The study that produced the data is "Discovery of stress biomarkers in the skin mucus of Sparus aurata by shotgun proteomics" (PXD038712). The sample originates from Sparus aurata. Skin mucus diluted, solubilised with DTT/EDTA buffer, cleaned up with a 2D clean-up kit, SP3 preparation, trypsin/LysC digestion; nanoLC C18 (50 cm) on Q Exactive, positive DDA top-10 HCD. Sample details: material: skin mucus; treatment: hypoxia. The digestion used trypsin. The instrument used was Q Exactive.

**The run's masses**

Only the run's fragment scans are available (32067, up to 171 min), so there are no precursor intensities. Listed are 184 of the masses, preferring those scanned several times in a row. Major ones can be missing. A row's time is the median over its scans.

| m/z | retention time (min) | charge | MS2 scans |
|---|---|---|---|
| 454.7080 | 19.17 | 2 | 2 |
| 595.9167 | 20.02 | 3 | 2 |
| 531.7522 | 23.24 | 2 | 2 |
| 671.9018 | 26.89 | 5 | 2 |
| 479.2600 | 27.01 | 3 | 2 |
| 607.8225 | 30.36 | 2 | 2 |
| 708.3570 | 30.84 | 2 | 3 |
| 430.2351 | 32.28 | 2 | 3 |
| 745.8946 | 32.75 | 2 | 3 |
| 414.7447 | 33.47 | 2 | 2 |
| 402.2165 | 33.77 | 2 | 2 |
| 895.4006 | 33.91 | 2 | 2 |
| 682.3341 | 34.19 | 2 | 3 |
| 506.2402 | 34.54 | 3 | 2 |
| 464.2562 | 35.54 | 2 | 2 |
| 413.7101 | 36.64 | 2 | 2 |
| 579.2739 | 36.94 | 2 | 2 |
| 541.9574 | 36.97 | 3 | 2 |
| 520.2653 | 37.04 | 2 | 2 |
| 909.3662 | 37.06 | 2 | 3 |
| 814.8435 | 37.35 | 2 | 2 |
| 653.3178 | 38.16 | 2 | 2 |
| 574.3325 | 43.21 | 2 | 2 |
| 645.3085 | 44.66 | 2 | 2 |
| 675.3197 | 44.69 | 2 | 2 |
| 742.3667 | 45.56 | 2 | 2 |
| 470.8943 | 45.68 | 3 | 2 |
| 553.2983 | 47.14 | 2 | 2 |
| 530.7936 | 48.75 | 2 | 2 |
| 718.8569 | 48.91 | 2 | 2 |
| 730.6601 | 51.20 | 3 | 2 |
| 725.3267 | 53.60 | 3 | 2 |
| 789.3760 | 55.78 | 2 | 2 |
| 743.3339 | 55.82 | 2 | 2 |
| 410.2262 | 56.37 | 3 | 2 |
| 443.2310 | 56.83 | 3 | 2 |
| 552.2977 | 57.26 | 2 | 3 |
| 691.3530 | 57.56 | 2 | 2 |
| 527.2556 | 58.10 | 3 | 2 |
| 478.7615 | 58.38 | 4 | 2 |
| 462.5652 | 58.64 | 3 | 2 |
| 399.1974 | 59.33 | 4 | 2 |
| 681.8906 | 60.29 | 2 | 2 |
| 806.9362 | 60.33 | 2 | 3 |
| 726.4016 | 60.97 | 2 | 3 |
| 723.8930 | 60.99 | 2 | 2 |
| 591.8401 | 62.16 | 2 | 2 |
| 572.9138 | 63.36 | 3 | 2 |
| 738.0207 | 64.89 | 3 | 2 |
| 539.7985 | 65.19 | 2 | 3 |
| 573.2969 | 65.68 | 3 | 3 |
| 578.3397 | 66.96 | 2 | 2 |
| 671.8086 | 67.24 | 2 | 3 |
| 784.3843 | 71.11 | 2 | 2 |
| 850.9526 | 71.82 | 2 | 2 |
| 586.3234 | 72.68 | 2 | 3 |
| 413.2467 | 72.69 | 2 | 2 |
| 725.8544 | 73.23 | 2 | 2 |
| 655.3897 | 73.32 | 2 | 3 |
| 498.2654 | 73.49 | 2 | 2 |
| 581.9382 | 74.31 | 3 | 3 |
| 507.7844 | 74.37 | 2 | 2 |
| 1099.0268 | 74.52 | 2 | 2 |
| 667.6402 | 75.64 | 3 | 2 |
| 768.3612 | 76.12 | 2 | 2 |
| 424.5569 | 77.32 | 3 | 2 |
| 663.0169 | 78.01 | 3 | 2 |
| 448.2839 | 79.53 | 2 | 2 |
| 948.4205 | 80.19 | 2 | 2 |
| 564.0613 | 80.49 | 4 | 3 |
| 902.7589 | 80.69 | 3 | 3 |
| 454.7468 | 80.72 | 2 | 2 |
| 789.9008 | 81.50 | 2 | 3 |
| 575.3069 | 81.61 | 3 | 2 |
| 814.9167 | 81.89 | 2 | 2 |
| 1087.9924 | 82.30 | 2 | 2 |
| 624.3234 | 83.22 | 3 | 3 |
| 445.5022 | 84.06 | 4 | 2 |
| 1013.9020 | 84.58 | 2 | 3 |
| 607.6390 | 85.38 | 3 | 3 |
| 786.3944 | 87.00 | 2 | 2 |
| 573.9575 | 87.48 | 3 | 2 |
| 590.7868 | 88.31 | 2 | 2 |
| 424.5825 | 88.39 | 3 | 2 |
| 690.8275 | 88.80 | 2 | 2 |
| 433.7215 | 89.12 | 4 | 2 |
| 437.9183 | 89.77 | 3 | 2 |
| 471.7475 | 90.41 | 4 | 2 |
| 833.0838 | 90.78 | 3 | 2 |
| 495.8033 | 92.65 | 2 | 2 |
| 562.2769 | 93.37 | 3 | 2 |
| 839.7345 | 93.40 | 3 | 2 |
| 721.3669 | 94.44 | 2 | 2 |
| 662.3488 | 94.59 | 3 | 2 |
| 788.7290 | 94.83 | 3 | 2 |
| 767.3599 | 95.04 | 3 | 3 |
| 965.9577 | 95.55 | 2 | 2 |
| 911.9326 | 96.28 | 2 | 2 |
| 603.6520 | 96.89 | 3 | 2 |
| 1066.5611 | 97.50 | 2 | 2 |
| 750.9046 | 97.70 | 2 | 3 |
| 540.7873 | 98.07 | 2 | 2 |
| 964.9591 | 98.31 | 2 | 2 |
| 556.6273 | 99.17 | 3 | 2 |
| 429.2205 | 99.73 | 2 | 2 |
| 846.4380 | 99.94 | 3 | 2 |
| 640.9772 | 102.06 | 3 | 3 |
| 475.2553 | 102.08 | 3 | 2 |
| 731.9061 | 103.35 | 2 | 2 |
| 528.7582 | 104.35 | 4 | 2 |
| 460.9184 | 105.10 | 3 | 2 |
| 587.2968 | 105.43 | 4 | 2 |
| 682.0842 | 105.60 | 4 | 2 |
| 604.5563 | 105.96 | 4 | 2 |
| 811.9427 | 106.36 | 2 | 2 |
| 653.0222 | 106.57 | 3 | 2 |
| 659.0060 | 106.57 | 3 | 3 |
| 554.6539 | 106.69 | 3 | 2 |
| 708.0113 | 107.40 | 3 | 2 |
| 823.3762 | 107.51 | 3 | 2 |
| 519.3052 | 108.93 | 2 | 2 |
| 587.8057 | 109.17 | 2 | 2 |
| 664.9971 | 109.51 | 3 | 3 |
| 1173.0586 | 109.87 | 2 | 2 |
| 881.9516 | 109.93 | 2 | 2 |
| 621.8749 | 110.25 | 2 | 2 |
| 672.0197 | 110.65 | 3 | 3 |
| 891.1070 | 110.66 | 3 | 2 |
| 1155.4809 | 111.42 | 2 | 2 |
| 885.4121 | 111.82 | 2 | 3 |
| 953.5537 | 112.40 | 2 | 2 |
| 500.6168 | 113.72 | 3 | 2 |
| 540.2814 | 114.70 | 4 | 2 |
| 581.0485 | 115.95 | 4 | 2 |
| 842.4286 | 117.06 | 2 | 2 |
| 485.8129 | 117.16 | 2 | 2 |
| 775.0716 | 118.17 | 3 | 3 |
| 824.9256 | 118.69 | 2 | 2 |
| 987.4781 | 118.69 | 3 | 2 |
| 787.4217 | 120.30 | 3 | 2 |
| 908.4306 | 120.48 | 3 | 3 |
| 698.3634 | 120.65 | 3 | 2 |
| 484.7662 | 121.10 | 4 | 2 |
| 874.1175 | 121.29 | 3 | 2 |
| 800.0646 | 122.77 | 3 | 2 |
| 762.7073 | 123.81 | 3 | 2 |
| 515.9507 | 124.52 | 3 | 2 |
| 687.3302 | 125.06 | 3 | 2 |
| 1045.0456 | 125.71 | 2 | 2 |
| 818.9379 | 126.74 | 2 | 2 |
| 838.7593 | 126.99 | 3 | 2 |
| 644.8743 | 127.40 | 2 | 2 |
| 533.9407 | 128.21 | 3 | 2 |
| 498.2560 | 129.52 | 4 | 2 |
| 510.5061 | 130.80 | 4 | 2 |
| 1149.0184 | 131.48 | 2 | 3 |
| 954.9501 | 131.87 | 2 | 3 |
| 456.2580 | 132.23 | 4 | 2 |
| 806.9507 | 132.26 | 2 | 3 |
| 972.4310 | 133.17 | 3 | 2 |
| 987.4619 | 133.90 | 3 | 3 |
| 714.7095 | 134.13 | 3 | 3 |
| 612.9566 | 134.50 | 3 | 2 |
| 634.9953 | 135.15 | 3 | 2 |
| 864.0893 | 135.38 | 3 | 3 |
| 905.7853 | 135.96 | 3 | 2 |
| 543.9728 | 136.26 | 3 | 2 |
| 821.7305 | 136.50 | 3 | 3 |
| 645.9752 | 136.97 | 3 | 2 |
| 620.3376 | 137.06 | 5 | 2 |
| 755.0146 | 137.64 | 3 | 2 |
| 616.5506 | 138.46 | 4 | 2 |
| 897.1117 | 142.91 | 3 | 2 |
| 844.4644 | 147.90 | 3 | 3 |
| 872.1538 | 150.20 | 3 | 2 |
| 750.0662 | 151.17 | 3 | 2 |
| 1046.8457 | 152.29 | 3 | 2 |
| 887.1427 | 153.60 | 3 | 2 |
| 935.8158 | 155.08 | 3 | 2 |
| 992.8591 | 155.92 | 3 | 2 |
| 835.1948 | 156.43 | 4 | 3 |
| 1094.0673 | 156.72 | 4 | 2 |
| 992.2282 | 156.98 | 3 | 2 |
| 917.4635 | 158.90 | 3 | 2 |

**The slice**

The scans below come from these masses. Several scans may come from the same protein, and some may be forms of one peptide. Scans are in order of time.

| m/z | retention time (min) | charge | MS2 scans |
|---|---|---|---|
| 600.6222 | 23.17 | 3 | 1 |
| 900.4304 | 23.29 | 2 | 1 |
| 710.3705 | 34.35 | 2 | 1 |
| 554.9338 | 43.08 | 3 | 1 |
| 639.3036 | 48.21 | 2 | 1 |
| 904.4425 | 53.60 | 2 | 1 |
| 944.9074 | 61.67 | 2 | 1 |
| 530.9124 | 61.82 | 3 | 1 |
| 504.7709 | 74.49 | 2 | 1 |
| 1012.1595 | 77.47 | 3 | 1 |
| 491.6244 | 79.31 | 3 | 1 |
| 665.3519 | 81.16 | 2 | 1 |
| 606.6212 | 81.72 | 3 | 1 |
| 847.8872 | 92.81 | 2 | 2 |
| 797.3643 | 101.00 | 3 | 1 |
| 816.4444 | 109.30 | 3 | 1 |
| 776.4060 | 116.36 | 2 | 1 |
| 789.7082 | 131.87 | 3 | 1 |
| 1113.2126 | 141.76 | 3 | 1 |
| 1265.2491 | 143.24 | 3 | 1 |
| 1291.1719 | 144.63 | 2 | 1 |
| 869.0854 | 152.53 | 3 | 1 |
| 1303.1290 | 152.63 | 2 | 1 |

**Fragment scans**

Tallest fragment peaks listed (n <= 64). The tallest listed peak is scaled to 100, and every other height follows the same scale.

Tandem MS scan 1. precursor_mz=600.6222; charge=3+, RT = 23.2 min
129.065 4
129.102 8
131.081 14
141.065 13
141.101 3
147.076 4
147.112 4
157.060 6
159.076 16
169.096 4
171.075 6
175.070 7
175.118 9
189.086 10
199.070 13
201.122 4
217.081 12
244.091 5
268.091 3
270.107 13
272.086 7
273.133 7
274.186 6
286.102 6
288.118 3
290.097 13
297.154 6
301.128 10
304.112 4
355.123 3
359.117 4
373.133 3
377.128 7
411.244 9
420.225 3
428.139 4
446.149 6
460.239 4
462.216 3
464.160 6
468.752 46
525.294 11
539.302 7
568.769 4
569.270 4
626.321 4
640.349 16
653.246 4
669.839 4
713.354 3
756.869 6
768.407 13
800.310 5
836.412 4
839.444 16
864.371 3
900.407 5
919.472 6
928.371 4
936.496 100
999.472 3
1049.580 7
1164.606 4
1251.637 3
Peak identities: 175.118 = y1 +R; 274.186 = y2 +V; 411.244 = y3 +H; 539.302 = y4 +Q; 640.349 = y5 +T; 768.407 = y6 +Q; 839.444 = y7 +A; 420.225 = y7²⁺; 936.496 = y8 +P; 468.752 = y8²⁺; 1049.580 = y9 +L; 525.294 = y9²⁺; 1164.606 = y10 +D; 1251.637 = y11 +S; 626.321 = y11²⁺; 669.839 = y12²⁺ +S; 713.354 = y13²⁺ +S; 756.869 = y14²⁺ +S; 159.076 = b2 +AS; 288.118 = b3 +E; 919.472 = y8-NH3; 460.239 = y8-NH3²⁺; 141.065 = b2-H2O; 270.107 = b3-H2O; 131.081 = a2; 141.101 = internal PA-CO; 147.076 = internal SS-CO; 157.060 = internal SS-H2O; 169.096 = internal PA; 175.070 = internal SS; 189.086 = internal SE-CO; 199.070 = internal SE-H2O; 217.081 = internal SE; 272.086 = internal SSD-H2O; 286.102 = internal SES-H2O; 290.097 = internal SSD; 297.154 = internal PAQ; 304.112 = internal SES; 377.128 = internal SSSD
ID: ASESSSSDLPAQTQHVR (prob. 99%)
From: Beta/gamma crystallin 'Greek key' domain-containing protein (A0A671WJC7)

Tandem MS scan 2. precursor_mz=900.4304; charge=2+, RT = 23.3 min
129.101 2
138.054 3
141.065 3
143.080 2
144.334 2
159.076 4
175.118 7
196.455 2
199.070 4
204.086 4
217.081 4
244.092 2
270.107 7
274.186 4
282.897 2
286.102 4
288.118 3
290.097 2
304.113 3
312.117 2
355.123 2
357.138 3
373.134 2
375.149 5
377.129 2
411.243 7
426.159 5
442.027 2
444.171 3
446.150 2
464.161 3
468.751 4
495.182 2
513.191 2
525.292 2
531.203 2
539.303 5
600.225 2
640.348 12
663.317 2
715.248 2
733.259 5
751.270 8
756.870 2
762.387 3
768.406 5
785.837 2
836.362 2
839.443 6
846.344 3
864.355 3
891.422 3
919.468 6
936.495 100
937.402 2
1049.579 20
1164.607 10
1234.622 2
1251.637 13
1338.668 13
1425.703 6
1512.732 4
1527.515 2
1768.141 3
The same neutral mass as scan 1, in a different charge state and at about the same time. Recurring here: that scan's y7, y8, y8²⁺, y9, y9²⁺, y10, y11 and y14²⁺.
Peak identities: 175.118 = y1 +R; 274.186 = y2 +V; 411.243 = y3 +H; 539.303 = y4 +Q; 640.348 = y5 +T; 768.406 = y6 +Q; 839.443 = y7 +A; 936.495 = y8 +P; 468.751 = y8²⁺; 1049.579 = y9 +L; 525.292 = y9²⁺; 1164.607 = y10 +D; 1251.637 = y11 +S; 1338.668 = y12 +S; 1425.703 = y13 +S; 1512.732 = y14 +S; 756.870 = y14²⁺; 159.076 = b2 +AS; 288.118 = b3 +E; 375.149 = b4 +S; 751.270 = b8; 864.355 = b9 +L; 919.468 = y8-NH3; 141.065 = b2-H2O; 270.107 = b3-H2O; 357.138 = b4-H2O; 444.171 = b5-H2O; 531.203 = b6-H2O; 733.259 = b8-H2O; 846.344 = b9-H2O; 836.362 = a9; 891.422 = precursor-H2O²⁺; 199.070 = internal SE-H2O; 217.081 = internal SE; 286.102 = internal SES-H2O; 290.097 = internal SSD; 304.113 = internal SES; 377.129 = internal SSSD; 663.317 = internal PAQTQH
ID: ASESSSSDLPAQTQHVR (prob. 99%)
From: Beta/gamma crystallin 'Greek key' domain-containing protein (A0A671WJC7)

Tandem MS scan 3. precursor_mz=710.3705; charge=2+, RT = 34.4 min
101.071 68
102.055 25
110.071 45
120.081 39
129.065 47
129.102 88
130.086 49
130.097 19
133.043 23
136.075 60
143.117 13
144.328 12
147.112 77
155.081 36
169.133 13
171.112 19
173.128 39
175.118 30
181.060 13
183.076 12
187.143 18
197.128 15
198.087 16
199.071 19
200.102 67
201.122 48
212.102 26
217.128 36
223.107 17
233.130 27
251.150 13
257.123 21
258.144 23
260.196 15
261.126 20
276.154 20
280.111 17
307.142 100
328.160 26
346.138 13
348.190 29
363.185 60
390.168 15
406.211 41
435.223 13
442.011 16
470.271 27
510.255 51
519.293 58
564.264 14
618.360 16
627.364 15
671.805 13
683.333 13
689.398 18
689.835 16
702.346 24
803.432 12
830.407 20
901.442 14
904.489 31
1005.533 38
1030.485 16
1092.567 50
Peak identities: 147.112 = y1 +K; 307.142 = y2 +C[Carbamidomethyl]; 406.211 = y3 +V; 519.293 = y4 +L; 618.360 = y5 +V; 689.398 = y6 +A; 904.489 = y8 +TN; 1005.533 = y9 +T; 1092.567 = y10 +S; 129.065 = b2 +AG; 200.102 = b3 +A; 328.160 = b4 +Q; 901.442 = b10; 129.102 = y1-H2O; 130.086 = y1-NH3; 101.071 = a2; 257.123 = internal GAQ; 133.043 = immonium C(cam)
ID: AGAQSTTNAVLVC[Carbamidomethyl]K (prob. 90%)
From: RNA polymerase II-associated factor 1 homolog (PAF1, A0A671UMJ8)

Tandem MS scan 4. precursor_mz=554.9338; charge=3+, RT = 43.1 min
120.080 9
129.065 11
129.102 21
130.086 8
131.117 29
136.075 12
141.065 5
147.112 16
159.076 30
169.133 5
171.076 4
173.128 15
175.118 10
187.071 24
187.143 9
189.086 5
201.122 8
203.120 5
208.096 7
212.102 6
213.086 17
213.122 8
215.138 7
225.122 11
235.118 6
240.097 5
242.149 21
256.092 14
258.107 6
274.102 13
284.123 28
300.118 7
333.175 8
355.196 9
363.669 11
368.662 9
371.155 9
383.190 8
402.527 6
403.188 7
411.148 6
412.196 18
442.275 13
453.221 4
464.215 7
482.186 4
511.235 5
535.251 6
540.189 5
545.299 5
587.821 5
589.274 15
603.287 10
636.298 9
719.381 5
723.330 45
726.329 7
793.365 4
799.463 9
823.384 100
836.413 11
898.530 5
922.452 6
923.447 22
Peak identities: 175.118 = y1 +R; 589.274 = y5; 726.329 = y6 +H; 363.669 = y6²⁺; 823.384 = y7 +P; 412.196 = y7²⁺; 922.452 = y8 +V; 603.287 = y11²⁺ +PDA; 242.149 = b2 +LQ; 403.188 = y7-H2O²⁺; 453.221 = y8-NH3²⁺; 225.122 = b2-NH3; 723.330 = b7-H2O; 284.123 = internal PDA; 300.118 = internal SPD; 371.155 = internal SPDA; 383.190 = internal PDAV
ID: LQESPDAVPHGEMPR (prob. 99%)
From: DNA replication licensing factor MCM5 (MCM5, A0A671YLI5)
Looks chimeric with: DASLSTAMGEK [z=2] - 147.112 = y1; 187.071 = b2; 274.102 = b3; 333.175 = y3; 464.215 = y4; 535.251 = y5; 636.298 = y6; 836.413 = y8; 923.447 = y9

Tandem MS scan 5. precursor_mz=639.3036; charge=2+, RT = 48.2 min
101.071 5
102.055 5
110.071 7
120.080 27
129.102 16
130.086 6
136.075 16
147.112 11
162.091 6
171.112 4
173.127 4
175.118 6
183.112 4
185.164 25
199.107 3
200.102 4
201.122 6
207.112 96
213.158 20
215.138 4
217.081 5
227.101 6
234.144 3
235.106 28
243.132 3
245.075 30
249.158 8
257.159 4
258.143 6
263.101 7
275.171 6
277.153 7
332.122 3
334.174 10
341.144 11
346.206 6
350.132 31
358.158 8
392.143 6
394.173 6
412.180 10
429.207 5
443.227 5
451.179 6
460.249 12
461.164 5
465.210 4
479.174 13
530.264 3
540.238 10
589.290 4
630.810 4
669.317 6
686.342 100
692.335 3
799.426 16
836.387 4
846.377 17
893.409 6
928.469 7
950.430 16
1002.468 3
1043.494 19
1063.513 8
Peak identities: 147.112 = y1 +K; 275.171 = y2 +Q; 346.206 = y3 +A; 460.249 = y4 +N; 589.290 = y5 +E; 686.342 = y6 +P; 799.426 = y7 +L; 928.469 = y8 +E; 1043.494 = y9 +D; 235.106 = b2 +SF; 350.132 = b3 +D; 479.174 = b4 +E; 129.102 = y1-H2O; 130.086 = y1-NH3; 257.159 = y2-H2O; 258.143 = y2-NH3; 443.227 = y4-NH3; 669.317 = y6-NH3; 332.122 = b3-H2O; 461.164 = b4-H2O; 207.112 = a2; 451.179 = a4; 199.107 = internal PE-CO; 200.102 = internal AQ; 215.138 = internal EL-CO; 217.081 = internal DE-CO; 227.101 = internal PE; 243.132 = internal EL; 245.075 = internal DE; 263.101 = internal FD; 341.144 = internal PEN; 358.158 = internal DEL; 392.143 = internal FDE; 412.180 = internal PENA; 540.238 = internal PENAQ; 101.071 = immonium Q; 102.055 = immonium E; 120.080 = immonium F
ID: SFDELPENAQK (prob. 99%)
From: Adenylosuccinate synthetase isozyme 2 (ADSS2, A0A671YIF1)

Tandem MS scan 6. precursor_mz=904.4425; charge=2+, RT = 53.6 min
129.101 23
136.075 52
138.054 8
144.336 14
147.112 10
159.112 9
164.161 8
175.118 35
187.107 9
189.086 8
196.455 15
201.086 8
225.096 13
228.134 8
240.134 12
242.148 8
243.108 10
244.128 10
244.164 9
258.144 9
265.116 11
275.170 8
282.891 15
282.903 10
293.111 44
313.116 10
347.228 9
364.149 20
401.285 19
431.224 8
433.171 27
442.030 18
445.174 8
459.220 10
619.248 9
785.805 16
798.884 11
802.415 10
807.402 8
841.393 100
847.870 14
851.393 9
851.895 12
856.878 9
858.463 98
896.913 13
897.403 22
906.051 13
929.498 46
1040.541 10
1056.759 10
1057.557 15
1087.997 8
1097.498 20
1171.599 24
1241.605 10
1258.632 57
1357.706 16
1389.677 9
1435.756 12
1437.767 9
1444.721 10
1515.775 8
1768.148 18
Peak identities: 175.118 = y1 +R; 858.463 = y8; 929.498 = y9 +A; 1057.557 = y10 +Q; 1171.599 = y11 +N; 1258.632 = y12 +S; 1357.706 = y13 +V; 1444.721 = y14 +S; 1515.775 = y15 +A; 293.111 = b2 +YE; 364.149 = b3 +A; 1241.605 = y12-NH3; 433.171 = b4-H2O; 265.116 = a2; 159.112 = internal SV-CO; 187.107 = internal SV; 201.086 = internal EA; 240.134 = internal ASV-H2O; 243.108 = internal NQ; 258.144 = internal ASV; 136.075 = immonium Y
ID: YEASVSNQAPTGSEVIR (prob. 99%)
From: FAT atypical cadherin 2 (FAT2, A0A671USF8)

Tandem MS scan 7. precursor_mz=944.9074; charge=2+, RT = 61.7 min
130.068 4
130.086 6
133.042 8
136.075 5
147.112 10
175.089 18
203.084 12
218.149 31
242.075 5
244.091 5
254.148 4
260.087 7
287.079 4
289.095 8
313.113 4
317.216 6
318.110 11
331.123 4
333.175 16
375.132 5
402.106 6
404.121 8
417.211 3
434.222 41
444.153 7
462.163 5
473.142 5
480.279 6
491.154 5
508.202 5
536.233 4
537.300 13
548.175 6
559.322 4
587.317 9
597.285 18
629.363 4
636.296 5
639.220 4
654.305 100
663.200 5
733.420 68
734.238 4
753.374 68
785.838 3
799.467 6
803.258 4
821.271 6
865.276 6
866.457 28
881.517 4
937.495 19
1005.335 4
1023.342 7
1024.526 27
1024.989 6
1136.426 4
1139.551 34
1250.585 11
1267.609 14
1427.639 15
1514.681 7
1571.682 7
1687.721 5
Peak identities: 147.112 = y1 +K; 218.149 = y2 +A; 333.175 = y3 +D; 434.222 = y4 +T; 597.285 = y5 +Y; 654.305 = y6 +G; 753.374 = y7 +V; 866.457 = y8 +I; 937.495 = y9 +A; 1024.526 = y10 +S; 1139.551 = y11 +D; 1267.609 = y12 +Q; 1427.639 = y13 +C[Carbamidomethyl]; 1514.681 = y14 +S; 1571.682 = y15 +G; 203.084 = b2 +MA; 318.110 = b3 +D; 375.132 = b4 +G; 462.163 = b5 +S; 865.276 = b8 +C[Carbamidomethyl]QD; 1023.342 = b10 +SA; 1136.426 = b11 +I; 130.086 = y1-NH3; 636.296 = y6-H2O; 1250.585 = y12-NH3; 444.153 = b5-H2O; 1005.335 = b10-H2O; 175.089 = a2; 242.075 = internal DGS-H2O; 244.091 = internal QD; 260.087 = internal DGS; 289.095 = internal C[Carbamidomethyl]Q; 313.113 = internal QDS-H2O; 331.123 = internal QDS; 404.121 = internal C[Carbamidomethyl]QD; 491.154 = internal SC[Carbamidomethyl]QD; 133.042 = immonium C(cam); 136.075 = immonium Y
ID: MADGSC[Carbamidomethyl]QDSAIVGYTDAK (prob. 99%)
From: Profilin (pfn2, A0A671Z4F9)

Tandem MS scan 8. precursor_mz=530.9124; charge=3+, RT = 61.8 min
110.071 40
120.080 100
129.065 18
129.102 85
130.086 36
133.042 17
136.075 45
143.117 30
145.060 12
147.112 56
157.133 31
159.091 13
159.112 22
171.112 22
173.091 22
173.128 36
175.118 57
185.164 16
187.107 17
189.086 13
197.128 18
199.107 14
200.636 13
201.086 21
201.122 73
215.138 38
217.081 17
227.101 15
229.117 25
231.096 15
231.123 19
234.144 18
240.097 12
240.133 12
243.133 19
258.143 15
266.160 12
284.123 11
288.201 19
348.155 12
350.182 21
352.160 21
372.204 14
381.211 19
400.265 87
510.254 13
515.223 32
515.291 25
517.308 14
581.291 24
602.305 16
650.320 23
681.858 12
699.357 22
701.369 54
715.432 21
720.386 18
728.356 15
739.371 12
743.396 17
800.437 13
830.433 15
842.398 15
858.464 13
Peak identities: 175.118 = y1 +R; 400.265 = y3 +PK; 200.636 = y3²⁺; 515.291 = y4 +D; 701.369 = y5 +W; 800.437 = y6 +V; 145.060 = b2 +SG; 258.143 = b3 +L; 240.133 = b3-H2O; 133.042 = immonium C(cam); 159.091 = immonium W
ID: SGLEEDC[Carbamidomethyl]VWDPKR (prob. 99%)
From: Uncharacterized LOC115575854 (LOC115575854, A0A671XHW8)

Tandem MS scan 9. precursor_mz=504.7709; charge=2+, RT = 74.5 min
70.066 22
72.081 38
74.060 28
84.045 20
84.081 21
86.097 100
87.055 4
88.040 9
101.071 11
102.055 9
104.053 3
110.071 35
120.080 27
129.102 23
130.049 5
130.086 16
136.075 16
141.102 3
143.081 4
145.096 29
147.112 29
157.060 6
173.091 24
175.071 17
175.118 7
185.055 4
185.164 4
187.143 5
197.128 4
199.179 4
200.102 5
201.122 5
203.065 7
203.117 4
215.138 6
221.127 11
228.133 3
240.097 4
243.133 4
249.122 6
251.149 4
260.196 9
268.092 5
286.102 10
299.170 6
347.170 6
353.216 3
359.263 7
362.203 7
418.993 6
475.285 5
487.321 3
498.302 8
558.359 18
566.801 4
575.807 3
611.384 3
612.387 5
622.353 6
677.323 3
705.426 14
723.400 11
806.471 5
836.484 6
Peak identities: 147.112 = y1 +K; 260.196 = y2 +L; 359.263 = y3 +V; 487.321 = y4 +Q; 558.359 = y5 +A; 705.426 = y6 +F; 353.216 = y6²⁺; 806.471 = y7 +T; 203.065 = b2 +DS; 129.102 = y1-H2O; 130.086 = y1-NH3; 185.055 = b2-H2O; 286.102 = b3-H2O; 88.040 = a1; 175.071 = a2; 200.102 = internal AQ; 221.127 = internal TF-CO; 228.133 = internal QV; 249.122 = internal TF; 299.170 = internal AQV; 347.170 = internal FAQ; 72.081 = immonium V; 74.060 = immonium T; 84.045 = immonium Q-NH3; 84.081 = immonium K-NH3; 86.097 = immonium L/I; 101.071 = immonium Q; 120.080 = immonium F
ID: DSTFAQVLK (prob. 99%)
From: CCR4-NOT transcription complex subunit 9 (CNOT9, A0A671U6L6)
Looks chimeric with: TALTFLNTK [z=2] - 173.091 = b2; 362.203 = y3; 475.285 = y4; 622.353 = y5; 723.400 = y6; 836.484 = y7

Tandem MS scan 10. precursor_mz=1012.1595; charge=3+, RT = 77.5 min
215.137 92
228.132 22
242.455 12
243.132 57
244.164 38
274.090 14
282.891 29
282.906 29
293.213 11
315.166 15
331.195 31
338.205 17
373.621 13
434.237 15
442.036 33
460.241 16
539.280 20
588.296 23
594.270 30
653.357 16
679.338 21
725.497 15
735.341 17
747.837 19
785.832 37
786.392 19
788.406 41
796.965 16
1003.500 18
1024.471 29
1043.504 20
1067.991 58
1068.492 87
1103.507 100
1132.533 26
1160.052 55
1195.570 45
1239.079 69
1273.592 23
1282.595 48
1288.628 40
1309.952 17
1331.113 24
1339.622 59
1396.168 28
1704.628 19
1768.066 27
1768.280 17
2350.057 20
Peak identities: 244.164 = y2 +PK; 331.195 = y3 +S; 460.241 = y4 +E; 588.296 = y5 +Q; 788.406 = y7 +SL; 1003.500 = y9 +SQ; 1132.533 = y10 +E; 1288.628 = y12 +GV; 1024.471 = y19²⁺; 1067.991 = y20²⁺ +S; 1103.507 = y21²⁺ +A; 1160.052 = y22²⁺ +L; 1195.570 = y23²⁺ +A; 1239.079 = y24²⁺ +S; 1282.595 = y25²⁺ +S; 1339.622 = y26²⁺ +N; 1396.168 = y27²⁺ +L; 243.132 = b2 +EL; 1273.592 = y25-H2O²⁺; 1331.113 = y26-NH3²⁺; 338.205 = b3-H2O; 539.280 = b5-H2O; 215.137 = a2; 228.132 = internal LN; 315.166 = internal LNS; 1068.492 = y20²⁺ 13C
ID: ELLNSSALASTSRDQGDGVESQSLQESPK via the M+1 peak (prob. 99%)
From: Golgin A2 (GOLGA2, A0A671V0P9)

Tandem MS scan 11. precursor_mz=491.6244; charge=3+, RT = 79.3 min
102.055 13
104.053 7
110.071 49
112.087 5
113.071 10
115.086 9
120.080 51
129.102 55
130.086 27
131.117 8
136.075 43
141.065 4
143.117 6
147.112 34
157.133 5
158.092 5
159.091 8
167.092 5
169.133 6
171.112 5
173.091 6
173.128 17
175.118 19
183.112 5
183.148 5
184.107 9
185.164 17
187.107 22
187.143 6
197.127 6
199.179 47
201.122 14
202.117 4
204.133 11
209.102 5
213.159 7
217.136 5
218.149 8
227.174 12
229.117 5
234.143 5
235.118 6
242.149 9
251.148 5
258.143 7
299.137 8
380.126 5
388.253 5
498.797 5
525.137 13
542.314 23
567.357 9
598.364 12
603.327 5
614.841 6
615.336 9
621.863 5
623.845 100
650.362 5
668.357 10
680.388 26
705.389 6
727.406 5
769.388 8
Peak identities: 175.118 = y1 +R; 598.364 = y5; 727.406 = y6 +E; 498.797 = y8²⁺ +IR; 542.314 = y9²⁺ +S; 623.845 = y10²⁺ +Y; 680.388 = y11²⁺ +L; 227.174 = b2 +LL; 158.092 = y1-NH3; 614.841 = y10-H2O²⁺; 615.336 = y10-NH3²⁺; 199.179 = a2; 102.055 = immonium E; 112.087 = immonium R-NH3; 136.075 = immonium Y
ID: LLYSIREPIVNR (prob. 99%)
From: NAD kinase 2, mitochondrial (NADK2, A0A671UWC1)

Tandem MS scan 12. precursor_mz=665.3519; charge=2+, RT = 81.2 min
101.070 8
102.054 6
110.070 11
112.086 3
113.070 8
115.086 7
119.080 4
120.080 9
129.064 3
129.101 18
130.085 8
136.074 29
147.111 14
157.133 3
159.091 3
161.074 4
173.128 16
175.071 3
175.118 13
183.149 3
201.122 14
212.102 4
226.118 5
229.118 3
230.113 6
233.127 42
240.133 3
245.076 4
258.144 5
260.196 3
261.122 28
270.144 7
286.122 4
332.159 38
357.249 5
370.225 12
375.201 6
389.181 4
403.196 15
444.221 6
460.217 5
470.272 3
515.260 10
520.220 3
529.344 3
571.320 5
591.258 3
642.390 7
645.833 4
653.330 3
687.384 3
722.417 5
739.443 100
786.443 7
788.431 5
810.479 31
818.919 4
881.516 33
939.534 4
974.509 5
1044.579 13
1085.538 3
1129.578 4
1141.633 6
Peak identities: 175.118 = y1 +R; 642.390 = y6; 739.443 = y7 +P; 370.225 = y7²⁺; 810.479 = y8 +A; 881.516 = y9 +A; 1044.579 = y10 +Y; 1141.633 = y11 +P; 571.320 = y11²⁺; 286.122 = b3 +GMP; 520.220 = b5 +YA; 591.258 = b6 +A; 722.417 = y7-NH3; 161.074 = a2; 233.127 = internal PY-CO; 240.133 = internal AAP; 258.144 = internal VGT; 261.122 = internal PY; 332.159 = internal PYA; 403.196 = internal PYAA; 112.086 = immonium R-NH3; 136.074 = immonium Y
ID: GMPYAAPPVGTLR (prob. 99%)
From: Carboxylic ester hydrolase (LOC115580822, A0A671U843)

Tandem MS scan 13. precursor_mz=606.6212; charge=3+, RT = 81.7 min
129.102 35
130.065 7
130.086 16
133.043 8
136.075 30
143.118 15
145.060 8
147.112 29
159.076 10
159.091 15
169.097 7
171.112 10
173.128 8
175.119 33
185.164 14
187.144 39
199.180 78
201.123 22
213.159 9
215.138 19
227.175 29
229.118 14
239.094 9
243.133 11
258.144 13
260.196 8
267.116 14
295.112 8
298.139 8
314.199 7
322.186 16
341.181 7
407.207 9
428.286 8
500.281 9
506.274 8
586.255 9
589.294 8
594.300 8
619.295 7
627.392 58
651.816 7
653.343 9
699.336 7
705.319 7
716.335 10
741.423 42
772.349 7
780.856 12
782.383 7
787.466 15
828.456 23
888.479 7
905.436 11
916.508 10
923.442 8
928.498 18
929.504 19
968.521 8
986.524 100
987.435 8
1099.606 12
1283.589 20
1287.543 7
Peak identities: nothing assigned
ID: no peptide assigned

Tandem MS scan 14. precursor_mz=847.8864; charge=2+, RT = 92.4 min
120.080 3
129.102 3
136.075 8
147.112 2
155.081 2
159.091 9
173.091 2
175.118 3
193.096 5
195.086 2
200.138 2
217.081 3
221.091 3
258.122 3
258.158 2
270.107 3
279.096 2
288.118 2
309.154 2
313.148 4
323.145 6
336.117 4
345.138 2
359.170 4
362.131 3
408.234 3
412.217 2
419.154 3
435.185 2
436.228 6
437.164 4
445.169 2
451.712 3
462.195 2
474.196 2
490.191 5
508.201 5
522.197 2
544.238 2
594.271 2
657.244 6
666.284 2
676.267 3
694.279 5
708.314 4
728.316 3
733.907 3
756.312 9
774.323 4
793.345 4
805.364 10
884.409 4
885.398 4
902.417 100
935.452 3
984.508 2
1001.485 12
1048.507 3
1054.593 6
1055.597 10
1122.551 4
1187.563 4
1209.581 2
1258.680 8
Peak identities: 147.112 = y1 +K; 594.271 = y5; 708.314 = y6 +N; 805.364 = y7 +P; 902.417 = y8 +P; 451.712 = y8²⁺; 1001.485 = y9 +V; 1187.563 = y10 +W; 221.091 = b2 +GY; 336.117 = b3 +D; 437.164 = b4 +T; 508.201 = b5 +A; 694.279 = b6 +W; 793.345 = b7 +V; 129.102 = y1-H2O; 885.398 = y8-NH3; 419.154 = b4-H2O; 490.191 = b5-H2O; 676.267 = b6-H2O; 193.096 = a2; 666.284 = a6; 155.081 = internal TA-H2O; 173.091 = internal TA; 217.081 = internal DT; 258.122 = internal AW; 270.107 = internal DTA-H2O; 279.096 = internal YD; 288.118 = internal DTA; 309.154 = internal PPN; 359.170 = internal TAW; 474.196 = internal DTAW; 657.244 = internal PPNC[Carbamidomethyl]GM; 136.075 = immonium Y; 159.091 = immonium W
ID: GYDTAWVPPNC[Carbamidomethyl]GMVK (prob. 99%)
From: Uncharacterized LOC115575854 (LOC115575854, A0A671XHW8)

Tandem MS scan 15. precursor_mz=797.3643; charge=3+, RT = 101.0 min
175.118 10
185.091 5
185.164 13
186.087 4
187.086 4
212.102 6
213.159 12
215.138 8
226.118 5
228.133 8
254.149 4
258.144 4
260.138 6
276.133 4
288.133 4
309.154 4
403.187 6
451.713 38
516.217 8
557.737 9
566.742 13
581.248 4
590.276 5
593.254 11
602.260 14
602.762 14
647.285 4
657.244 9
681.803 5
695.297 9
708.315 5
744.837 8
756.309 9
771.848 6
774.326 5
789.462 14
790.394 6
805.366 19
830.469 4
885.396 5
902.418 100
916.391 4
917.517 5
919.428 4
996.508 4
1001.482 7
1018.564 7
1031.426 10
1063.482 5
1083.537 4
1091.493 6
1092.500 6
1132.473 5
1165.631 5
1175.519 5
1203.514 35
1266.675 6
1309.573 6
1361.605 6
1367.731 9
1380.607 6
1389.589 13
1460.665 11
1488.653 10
Against scan 14, the neutral mass is about 695.31 Da heavier. Shared peaks include scan 14's y6, y7, y8, y8²⁺ and y9. Shifted by that mass: scan 14's b3 to 1031.426 (b8 here), b4 to 1132.473 (b9 here), b5 to 1203.514 (b10 here), b6 to 1389.589 (b11 here), b7 to 1488.653 (b12 here).
Peak identities: 708.315 = y6; 805.366 = y7 +P; 403.187 = y7²⁺; 902.418 = y8 +P; 451.713 = y8²⁺; 1001.482 = y9 +V; 288.133 = b2 +TW; 1031.426 = b8; 516.217 = b8²⁺; 1132.473 = b9 +T; 566.742 = b9²⁺; 1203.514 = b10 +A; 602.260 = b10²⁺; 1389.589 = b11 +W; 695.297 = b11²⁺; 1488.653 = b12 +V; 744.837 = b12²⁺; 885.396 = y8-NH3; 557.737 = b9-H2O²⁺; 593.254 = b10-H2O²⁺; 260.138 = a2; 1175.519 = a10; 1361.605 = a11; 1460.665 = a12; 212.102 = internal PN; 309.154 = internal PPN; 657.244 = internal PPNC[Carbamidomethyl]GM; 602.762 = b10²⁺ 13C
ID: TWHDRGYDTAWVPPNC[Carbamidomethyl]GMVK (prob. 90%)
From: Uncharacterized LOC115575854 (LOC115575854, A0A671XHW8)

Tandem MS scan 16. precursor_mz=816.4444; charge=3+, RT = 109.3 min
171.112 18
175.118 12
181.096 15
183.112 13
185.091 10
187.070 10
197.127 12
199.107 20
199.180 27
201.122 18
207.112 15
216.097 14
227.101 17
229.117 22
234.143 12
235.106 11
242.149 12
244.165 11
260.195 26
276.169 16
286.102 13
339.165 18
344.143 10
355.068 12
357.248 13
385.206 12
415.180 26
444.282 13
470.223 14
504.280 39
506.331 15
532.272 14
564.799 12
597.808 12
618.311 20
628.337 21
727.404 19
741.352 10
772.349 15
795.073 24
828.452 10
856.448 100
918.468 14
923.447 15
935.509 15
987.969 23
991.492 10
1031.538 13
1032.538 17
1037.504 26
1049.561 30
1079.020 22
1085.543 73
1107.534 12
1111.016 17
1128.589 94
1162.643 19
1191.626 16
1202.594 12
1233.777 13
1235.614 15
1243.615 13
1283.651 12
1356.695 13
Peak identities: nothing assigned
ID: no peptide assigned

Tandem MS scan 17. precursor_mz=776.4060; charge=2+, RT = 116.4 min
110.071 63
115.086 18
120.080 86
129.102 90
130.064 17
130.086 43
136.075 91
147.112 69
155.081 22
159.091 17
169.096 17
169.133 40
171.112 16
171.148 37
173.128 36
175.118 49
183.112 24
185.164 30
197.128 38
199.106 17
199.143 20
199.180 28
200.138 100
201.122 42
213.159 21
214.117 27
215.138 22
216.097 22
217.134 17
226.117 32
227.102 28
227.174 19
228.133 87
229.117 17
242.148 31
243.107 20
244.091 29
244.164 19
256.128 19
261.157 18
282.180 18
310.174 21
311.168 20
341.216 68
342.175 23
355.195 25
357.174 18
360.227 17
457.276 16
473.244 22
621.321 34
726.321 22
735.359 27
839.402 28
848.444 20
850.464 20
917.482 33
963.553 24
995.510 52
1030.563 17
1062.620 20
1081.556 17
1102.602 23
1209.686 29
Peak identities: 175.118 = y1 +R; 735.359 = y7; 848.444 = y8 +I; 995.510 = y9 +F; 201.122 = b2 +SL; 183.112 = b2-H2O; 173.128 = a2; 120.080 = immonium F
ID: SLNEIFIGESLSSR (prob. 90%)
From: NAD kinase 2, mitochondrial (NADK2, A0A671UWC1)
Looks chimeric with: NILFVITKPDVYK [z=2] - 147.112 = y1; 228.133 = b2; 310.174 = y2; 341.216 = b3; 621.321 = y5; 850.464 = y7; 1062.620 = y9; 1209.686 = y10

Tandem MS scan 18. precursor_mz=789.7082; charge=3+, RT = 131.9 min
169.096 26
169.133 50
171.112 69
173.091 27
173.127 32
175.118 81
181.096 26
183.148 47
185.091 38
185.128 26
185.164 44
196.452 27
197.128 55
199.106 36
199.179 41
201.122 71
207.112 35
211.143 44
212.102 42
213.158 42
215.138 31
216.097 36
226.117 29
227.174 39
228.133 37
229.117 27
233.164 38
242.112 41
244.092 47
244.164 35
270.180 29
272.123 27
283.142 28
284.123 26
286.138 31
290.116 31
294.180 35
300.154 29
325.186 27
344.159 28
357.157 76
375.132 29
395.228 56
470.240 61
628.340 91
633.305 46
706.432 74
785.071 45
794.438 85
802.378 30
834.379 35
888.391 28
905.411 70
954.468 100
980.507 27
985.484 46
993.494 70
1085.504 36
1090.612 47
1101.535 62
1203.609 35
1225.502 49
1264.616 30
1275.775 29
Peak identities: 294.180 = y2 +FK; 395.228 = y3 +T; 794.438 = y7; 954.468 = y8 +C[Carbamidomethyl]; 1101.535 = y9 +F; 357.157 = b3 +C[Carbamidomethyl]PV; 470.240 = b4 +L; 633.305 = b5 +Y; 834.379 = b7 +SN; 905.411 = b8 +A; 888.391 = b8-NH3; 1085.504 = b10-H2O
ID: C[Carbamidomethyl]PVLYSNAPTYFC[Carbamidomethyl]GQTLTFK (prob. 99%)
From: Cytokine receptor-like factor 3 (LOC115575493, A0A671X5X8)

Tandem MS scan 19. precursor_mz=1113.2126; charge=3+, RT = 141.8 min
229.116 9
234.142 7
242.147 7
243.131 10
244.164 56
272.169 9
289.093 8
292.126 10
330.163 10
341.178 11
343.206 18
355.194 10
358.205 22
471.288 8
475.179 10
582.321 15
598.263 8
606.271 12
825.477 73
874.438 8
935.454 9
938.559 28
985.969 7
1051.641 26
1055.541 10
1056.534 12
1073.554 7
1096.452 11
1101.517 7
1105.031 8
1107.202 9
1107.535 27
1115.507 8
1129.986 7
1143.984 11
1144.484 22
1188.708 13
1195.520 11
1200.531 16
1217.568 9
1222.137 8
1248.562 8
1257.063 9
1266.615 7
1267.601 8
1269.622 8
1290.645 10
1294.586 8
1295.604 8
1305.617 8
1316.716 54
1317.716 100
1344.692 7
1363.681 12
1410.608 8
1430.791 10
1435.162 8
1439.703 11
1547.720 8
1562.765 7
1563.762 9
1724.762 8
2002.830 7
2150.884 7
Peak identities: 244.164 = y2 +PK; 358.205 = y3 +N; 471.288 = y4 +I; 825.477 = y8; 938.559 = y9 +L; 1051.641 = y10 +L; 1188.708 = y11 +H; 289.093 = b2 +C[Carbamidomethyl]Q; 1096.452 = b11; 1195.520 = b12 +V; 598.263 = b12²⁺; 1294.586 = b13 +V; 1724.762 = b17; 2002.830 = b19 +YD; 1143.984 = b21²⁺ +FH; 1200.531 = b22²⁺ +L; 1257.063 = b23²⁺ +L; 1547.720 = b29²⁺; 341.178 = y3-NH3; 1248.562 = b23-NH3²⁺; 1107.202 = precursor-H2O³⁺; 1107.535 = precursor-NH3³⁺; 229.116 = internal VE; 355.194 = internal LPSG; 582.321 = internal PSGIIN; 1144.484 = b21²⁺ 13C
ID: C[Carbamidomethyl]QGGNNAGHTVVVDSVEYDFHLLPSGIINPK (prob. 90%)
From: Adenylosuccinate synthetase isozyme 2 (ADSS2, A0A671YIF1)

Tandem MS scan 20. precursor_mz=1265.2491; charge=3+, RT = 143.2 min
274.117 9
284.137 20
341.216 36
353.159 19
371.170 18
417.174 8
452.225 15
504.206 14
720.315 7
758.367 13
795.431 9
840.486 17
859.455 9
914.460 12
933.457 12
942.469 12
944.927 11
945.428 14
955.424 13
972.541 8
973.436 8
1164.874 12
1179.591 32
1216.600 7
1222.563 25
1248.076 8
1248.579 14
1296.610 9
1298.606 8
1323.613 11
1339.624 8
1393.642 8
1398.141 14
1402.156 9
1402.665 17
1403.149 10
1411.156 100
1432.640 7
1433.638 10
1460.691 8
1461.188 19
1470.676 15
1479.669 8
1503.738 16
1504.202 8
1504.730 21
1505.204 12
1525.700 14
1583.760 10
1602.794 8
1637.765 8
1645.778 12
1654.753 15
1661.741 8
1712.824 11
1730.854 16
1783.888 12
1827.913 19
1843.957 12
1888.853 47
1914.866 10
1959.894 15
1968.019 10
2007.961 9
Peak identities: 795.431 = y7; 1179.591 = y11; 1339.624 = y12 +C[Carbamidomethyl]; 1525.700 = y13 +W; 1654.753 = y14 +E; 1888.853 = y16 +PH; 944.927 = y16²⁺; 1959.894 = y17 +A; 1248.076 = y22²⁺; 1298.606 = y23²⁺ +T; 1411.156 = y25²⁺ +PQ; 1460.691 = y26²⁺ +V; 1504.202 = y27²⁺ +S; 1645.778 = y29²⁺ +PW; 417.174 = b3 +TEW; 504.206 = b4 +S; 973.436 = b8; 1402.156 = y25-H2O²⁺; 955.424 = b8-H2O; 353.159 = internal WSP-H2O; 371.170 = internal WSP; 945.428 = y16²⁺ 13C; 1248.579 = y22²⁺ 13C; 1402.665 = y25-H2O²⁺ 13C; 1461.188 = y26²⁺ 13C
ID: TEWSPWSVPQTGYTTLAPHEWC[Carbamidomethyl]PGTEGYILSSR (prob. 90%)
From: Cytokine receptor-like factor 3 (LOC115575493, A0A671X5X8)
Looks chimeric with: WALSQSNPSALRETVVEVPNITWEDIGGLDDVKR [z=3] - 859.455 = y8; 972.541 = y9; 1503.738 = y13; 1730.854 = y15; 1827.913 = y16

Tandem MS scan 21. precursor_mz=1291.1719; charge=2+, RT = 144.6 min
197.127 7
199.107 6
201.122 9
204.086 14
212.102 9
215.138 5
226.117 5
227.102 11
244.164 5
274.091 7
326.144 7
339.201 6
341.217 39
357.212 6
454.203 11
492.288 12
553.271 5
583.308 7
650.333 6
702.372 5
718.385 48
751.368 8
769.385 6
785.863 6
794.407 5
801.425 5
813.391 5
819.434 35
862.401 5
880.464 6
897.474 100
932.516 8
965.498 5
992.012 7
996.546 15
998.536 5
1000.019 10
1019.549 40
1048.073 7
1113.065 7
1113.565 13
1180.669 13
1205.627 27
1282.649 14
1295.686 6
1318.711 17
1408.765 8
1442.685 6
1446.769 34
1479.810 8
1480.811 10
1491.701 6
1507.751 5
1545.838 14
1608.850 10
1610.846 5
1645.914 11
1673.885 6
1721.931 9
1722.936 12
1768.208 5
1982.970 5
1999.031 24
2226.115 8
Peak identities: 492.288 = y4; 718.385 = y6 +PE; 819.434 = y7 +T; 932.516 = y8 +I; 1019.549 = y9 +S; 1205.627 = y10 +W; 1318.711 = y11 +L; 1446.769 = y12 +Q; 1545.838 = y13 +V; 1673.885 = y14 +Q; 1999.031 = y17 +PNN; 1000.019 = y17²⁺; 1113.065 = y19²⁺ +PE; 357.212 = b4; 583.308 = b6 +PE; 794.407 = b8 +PN; 801.425 = y7-H2O; 339.201 = b4-H2O; 1282.649 = precursor-NH3²⁺; 197.127 = internal IT-H2O; 199.107 = internal TP; 201.122 = internal LS; 212.102 = internal PN; 215.138 = internal IT; 227.102 = internal PE; 326.144 = internal PNN; 341.217 = internal VQL; 454.203 = internal PNNQ; 553.271 = internal PNNQV; 1113.565 = y19²⁺ 13C
ID: VGLSPEPNNQVQLWSITPEGFIR (prob. 99%)
From: Beta/gamma crystallin 'Greek key' domain-containing protein (A0A671WJC7)

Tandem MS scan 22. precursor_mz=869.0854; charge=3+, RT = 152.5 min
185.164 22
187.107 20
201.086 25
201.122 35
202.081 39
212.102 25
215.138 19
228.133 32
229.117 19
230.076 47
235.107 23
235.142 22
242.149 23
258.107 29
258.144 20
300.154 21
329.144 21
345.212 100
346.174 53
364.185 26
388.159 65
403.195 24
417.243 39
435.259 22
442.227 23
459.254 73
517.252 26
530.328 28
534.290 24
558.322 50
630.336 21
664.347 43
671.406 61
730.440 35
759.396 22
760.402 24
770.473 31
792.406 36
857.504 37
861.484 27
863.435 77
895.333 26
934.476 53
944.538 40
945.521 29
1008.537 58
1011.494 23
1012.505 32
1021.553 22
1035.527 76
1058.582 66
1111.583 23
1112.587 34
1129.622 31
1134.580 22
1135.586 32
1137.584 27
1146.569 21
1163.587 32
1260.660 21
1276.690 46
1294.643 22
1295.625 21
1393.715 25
Peak identities: 345.212 = y3 +PTK; 459.254 = y4 +N; 558.322 = y5 +V; 671.406 = y6 +I; 770.473 = y7 +V; 857.504 = y8 +S; 944.538 = y9 +S; 1058.582 = y10 +N; 1129.622 = y11 +A; 1276.690 = y12 +F; 202.081 = b2 +NS; 388.159 = b3 +W; 895.333 = b7; 442.227 = y4-NH3; 1112.587 = y11-NH3; 630.336 = y12-NH3²⁺
ID: NSWMNDFFSTVFANSSVIVNPTK (prob. 99%)
From: Nonspecific cytotoxic cell receptor protein-1 (NCCRP-1, Q6DQ48)

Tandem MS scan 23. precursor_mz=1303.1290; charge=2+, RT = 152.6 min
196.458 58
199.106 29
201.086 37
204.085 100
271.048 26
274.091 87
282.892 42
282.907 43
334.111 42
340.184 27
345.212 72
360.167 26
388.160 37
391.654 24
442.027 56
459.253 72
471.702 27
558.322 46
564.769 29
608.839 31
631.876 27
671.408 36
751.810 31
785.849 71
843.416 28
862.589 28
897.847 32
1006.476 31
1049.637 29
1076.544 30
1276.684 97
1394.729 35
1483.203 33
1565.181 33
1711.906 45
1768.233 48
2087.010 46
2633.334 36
Same neutral mass as scan 22, at another charge and at about the same time. The peaks in common include that scan's b3, y3, y4, y5, y6 and y12.
Peak identities: 345.212 = y3 +PTK; 459.253 = y4 +N; 558.322 = y5 +V; 671.408 = y6 +I; 1276.684 = y12; 388.160 = b3 +NSW; 360.167 = a3
ID: NSWMNDFFSTVFANSSVIVNPTK (prob. 90%)
From: Nonspecific cytotoxic cell receptor protein-1 (NCCRP-1, Q6DQ48)

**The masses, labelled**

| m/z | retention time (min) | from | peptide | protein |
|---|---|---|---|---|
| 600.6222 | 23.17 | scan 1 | ASESSSSDLPAQTQHVR | Beta/gamma crystallin 'Greek key' domain-containing protein (A0A671WJC7) |
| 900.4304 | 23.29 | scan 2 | ASESSSSDLPAQTQHVR | Beta/gamma crystallin 'Greek key' domain-containing protein (A0A671WJC7) |
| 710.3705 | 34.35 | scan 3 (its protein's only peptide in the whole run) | AGAQSTTNAVLVC[Carbamidomethyl]K | PAF1 (rests on one peptide) |
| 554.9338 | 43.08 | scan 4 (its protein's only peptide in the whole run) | LQESPDAVPHGEMPR | MCM5 (rests on one peptide) |
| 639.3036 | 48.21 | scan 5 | SFDELPENAQK | ADSS2 |
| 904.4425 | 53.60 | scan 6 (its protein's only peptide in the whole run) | YEASVSNQAPTGSEVIR | FAT2 (rests on one peptide) |
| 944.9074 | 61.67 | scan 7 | MADGSC[Carbamidomethyl]QDSAIVGYTDAK | pfn2 |
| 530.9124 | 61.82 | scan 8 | SGLEEDC[Carbamidomethyl]VWDPKR | Uncharacterized LOC115575854 (A0A671XHW8) |
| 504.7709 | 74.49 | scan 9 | DSTFAQVLK | CNOT9 |
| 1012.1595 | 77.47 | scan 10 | ELLNSSALASTSRDQGDGVESQSLQESPK via the M+1 peak | GOLGA2 |
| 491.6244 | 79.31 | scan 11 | LLYSIREPIVNR | NADK2 |
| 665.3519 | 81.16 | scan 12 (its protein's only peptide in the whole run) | GMPYAAPPVGTLR | Carboxylic ester hydrolase (A0A671U843) (rests on one peptide) |
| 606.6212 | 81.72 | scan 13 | unknown | - |
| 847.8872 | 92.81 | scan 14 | GYDTAWVPPNC[Carbamidomethyl]GMVK | Uncharacterized LOC115575854 (A0A671XHW8) |
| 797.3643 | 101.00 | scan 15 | TWHDRGYDTAWVPPNC[Carbamidomethyl]GMVK | Uncharacterized LOC115575854 (A0A671XHW8) |
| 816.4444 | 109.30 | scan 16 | unknown | - |
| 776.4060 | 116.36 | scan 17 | SLNEIFIGESLSSR | NADK2 |
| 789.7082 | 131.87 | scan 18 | C[Carbamidomethyl]PVLYSNAPTYFC[Carbamidomethyl]GQTLTFK | Cytokine receptor-like factor 3 (A0A671X5X8) |
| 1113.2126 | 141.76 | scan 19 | C[Carbamidomethyl]QGGNNAGHTVVVDSVEYDFHLLPSGIINPK | ADSS2 |
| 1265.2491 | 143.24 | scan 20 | TEWSPWSVPQTGYTTLAPHEWC[Carbamidomethyl]PGTEGYILSSR | Cytokine receptor-like factor 3 (A0A671X5X8) |
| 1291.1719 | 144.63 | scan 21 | VGLSPEPNNQVQLWSITPEGFIR | Beta/gamma crystallin 'Greek key' domain-containing protein (A0A671WJC7) |
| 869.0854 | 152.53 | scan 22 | NSWMNDFFSTVFANSSVIVNPTK | NCCRP-1 |
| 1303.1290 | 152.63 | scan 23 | NSWMNDFFSTVFANSSVIVNPTK | NCCRP-1 |

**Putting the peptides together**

- Scans 1, 2 and 21: 2 peptides of Beta/gamma crystallin 'Greek key' domain-containing protein (A0A671WJC7). These scans cover residues 408-424 and 1494-1516 of its 1578 residues.
- Scans 5 and 19: 2 peptides of Adenylosuccinate synthetase isozyme 2 (ADSS2, A0A671YIF1). These scans cover residues 107-137 and 464-474 of its 503 residues.
- Scans 8, 14 and 15: 3 peptides of Uncharacterized LOC115575854 (LOC115575854, A0A671XHW8). These scans cover residues 139-171 of its 195 residues.
- Scans 11 and 17: 2 peptides of NAD kinase 2, mitochondrial (NADK2, A0A671UWC1). These scans cover residues 260-273 and 359-370 of its 428 residues.
- Scans 18 and 20: 2 peptides of Cytokine receptor-like factor 3 (LOC115575493, A0A671X5X8). These scans cover residues 255-287 and 301-320 of its 445 residues.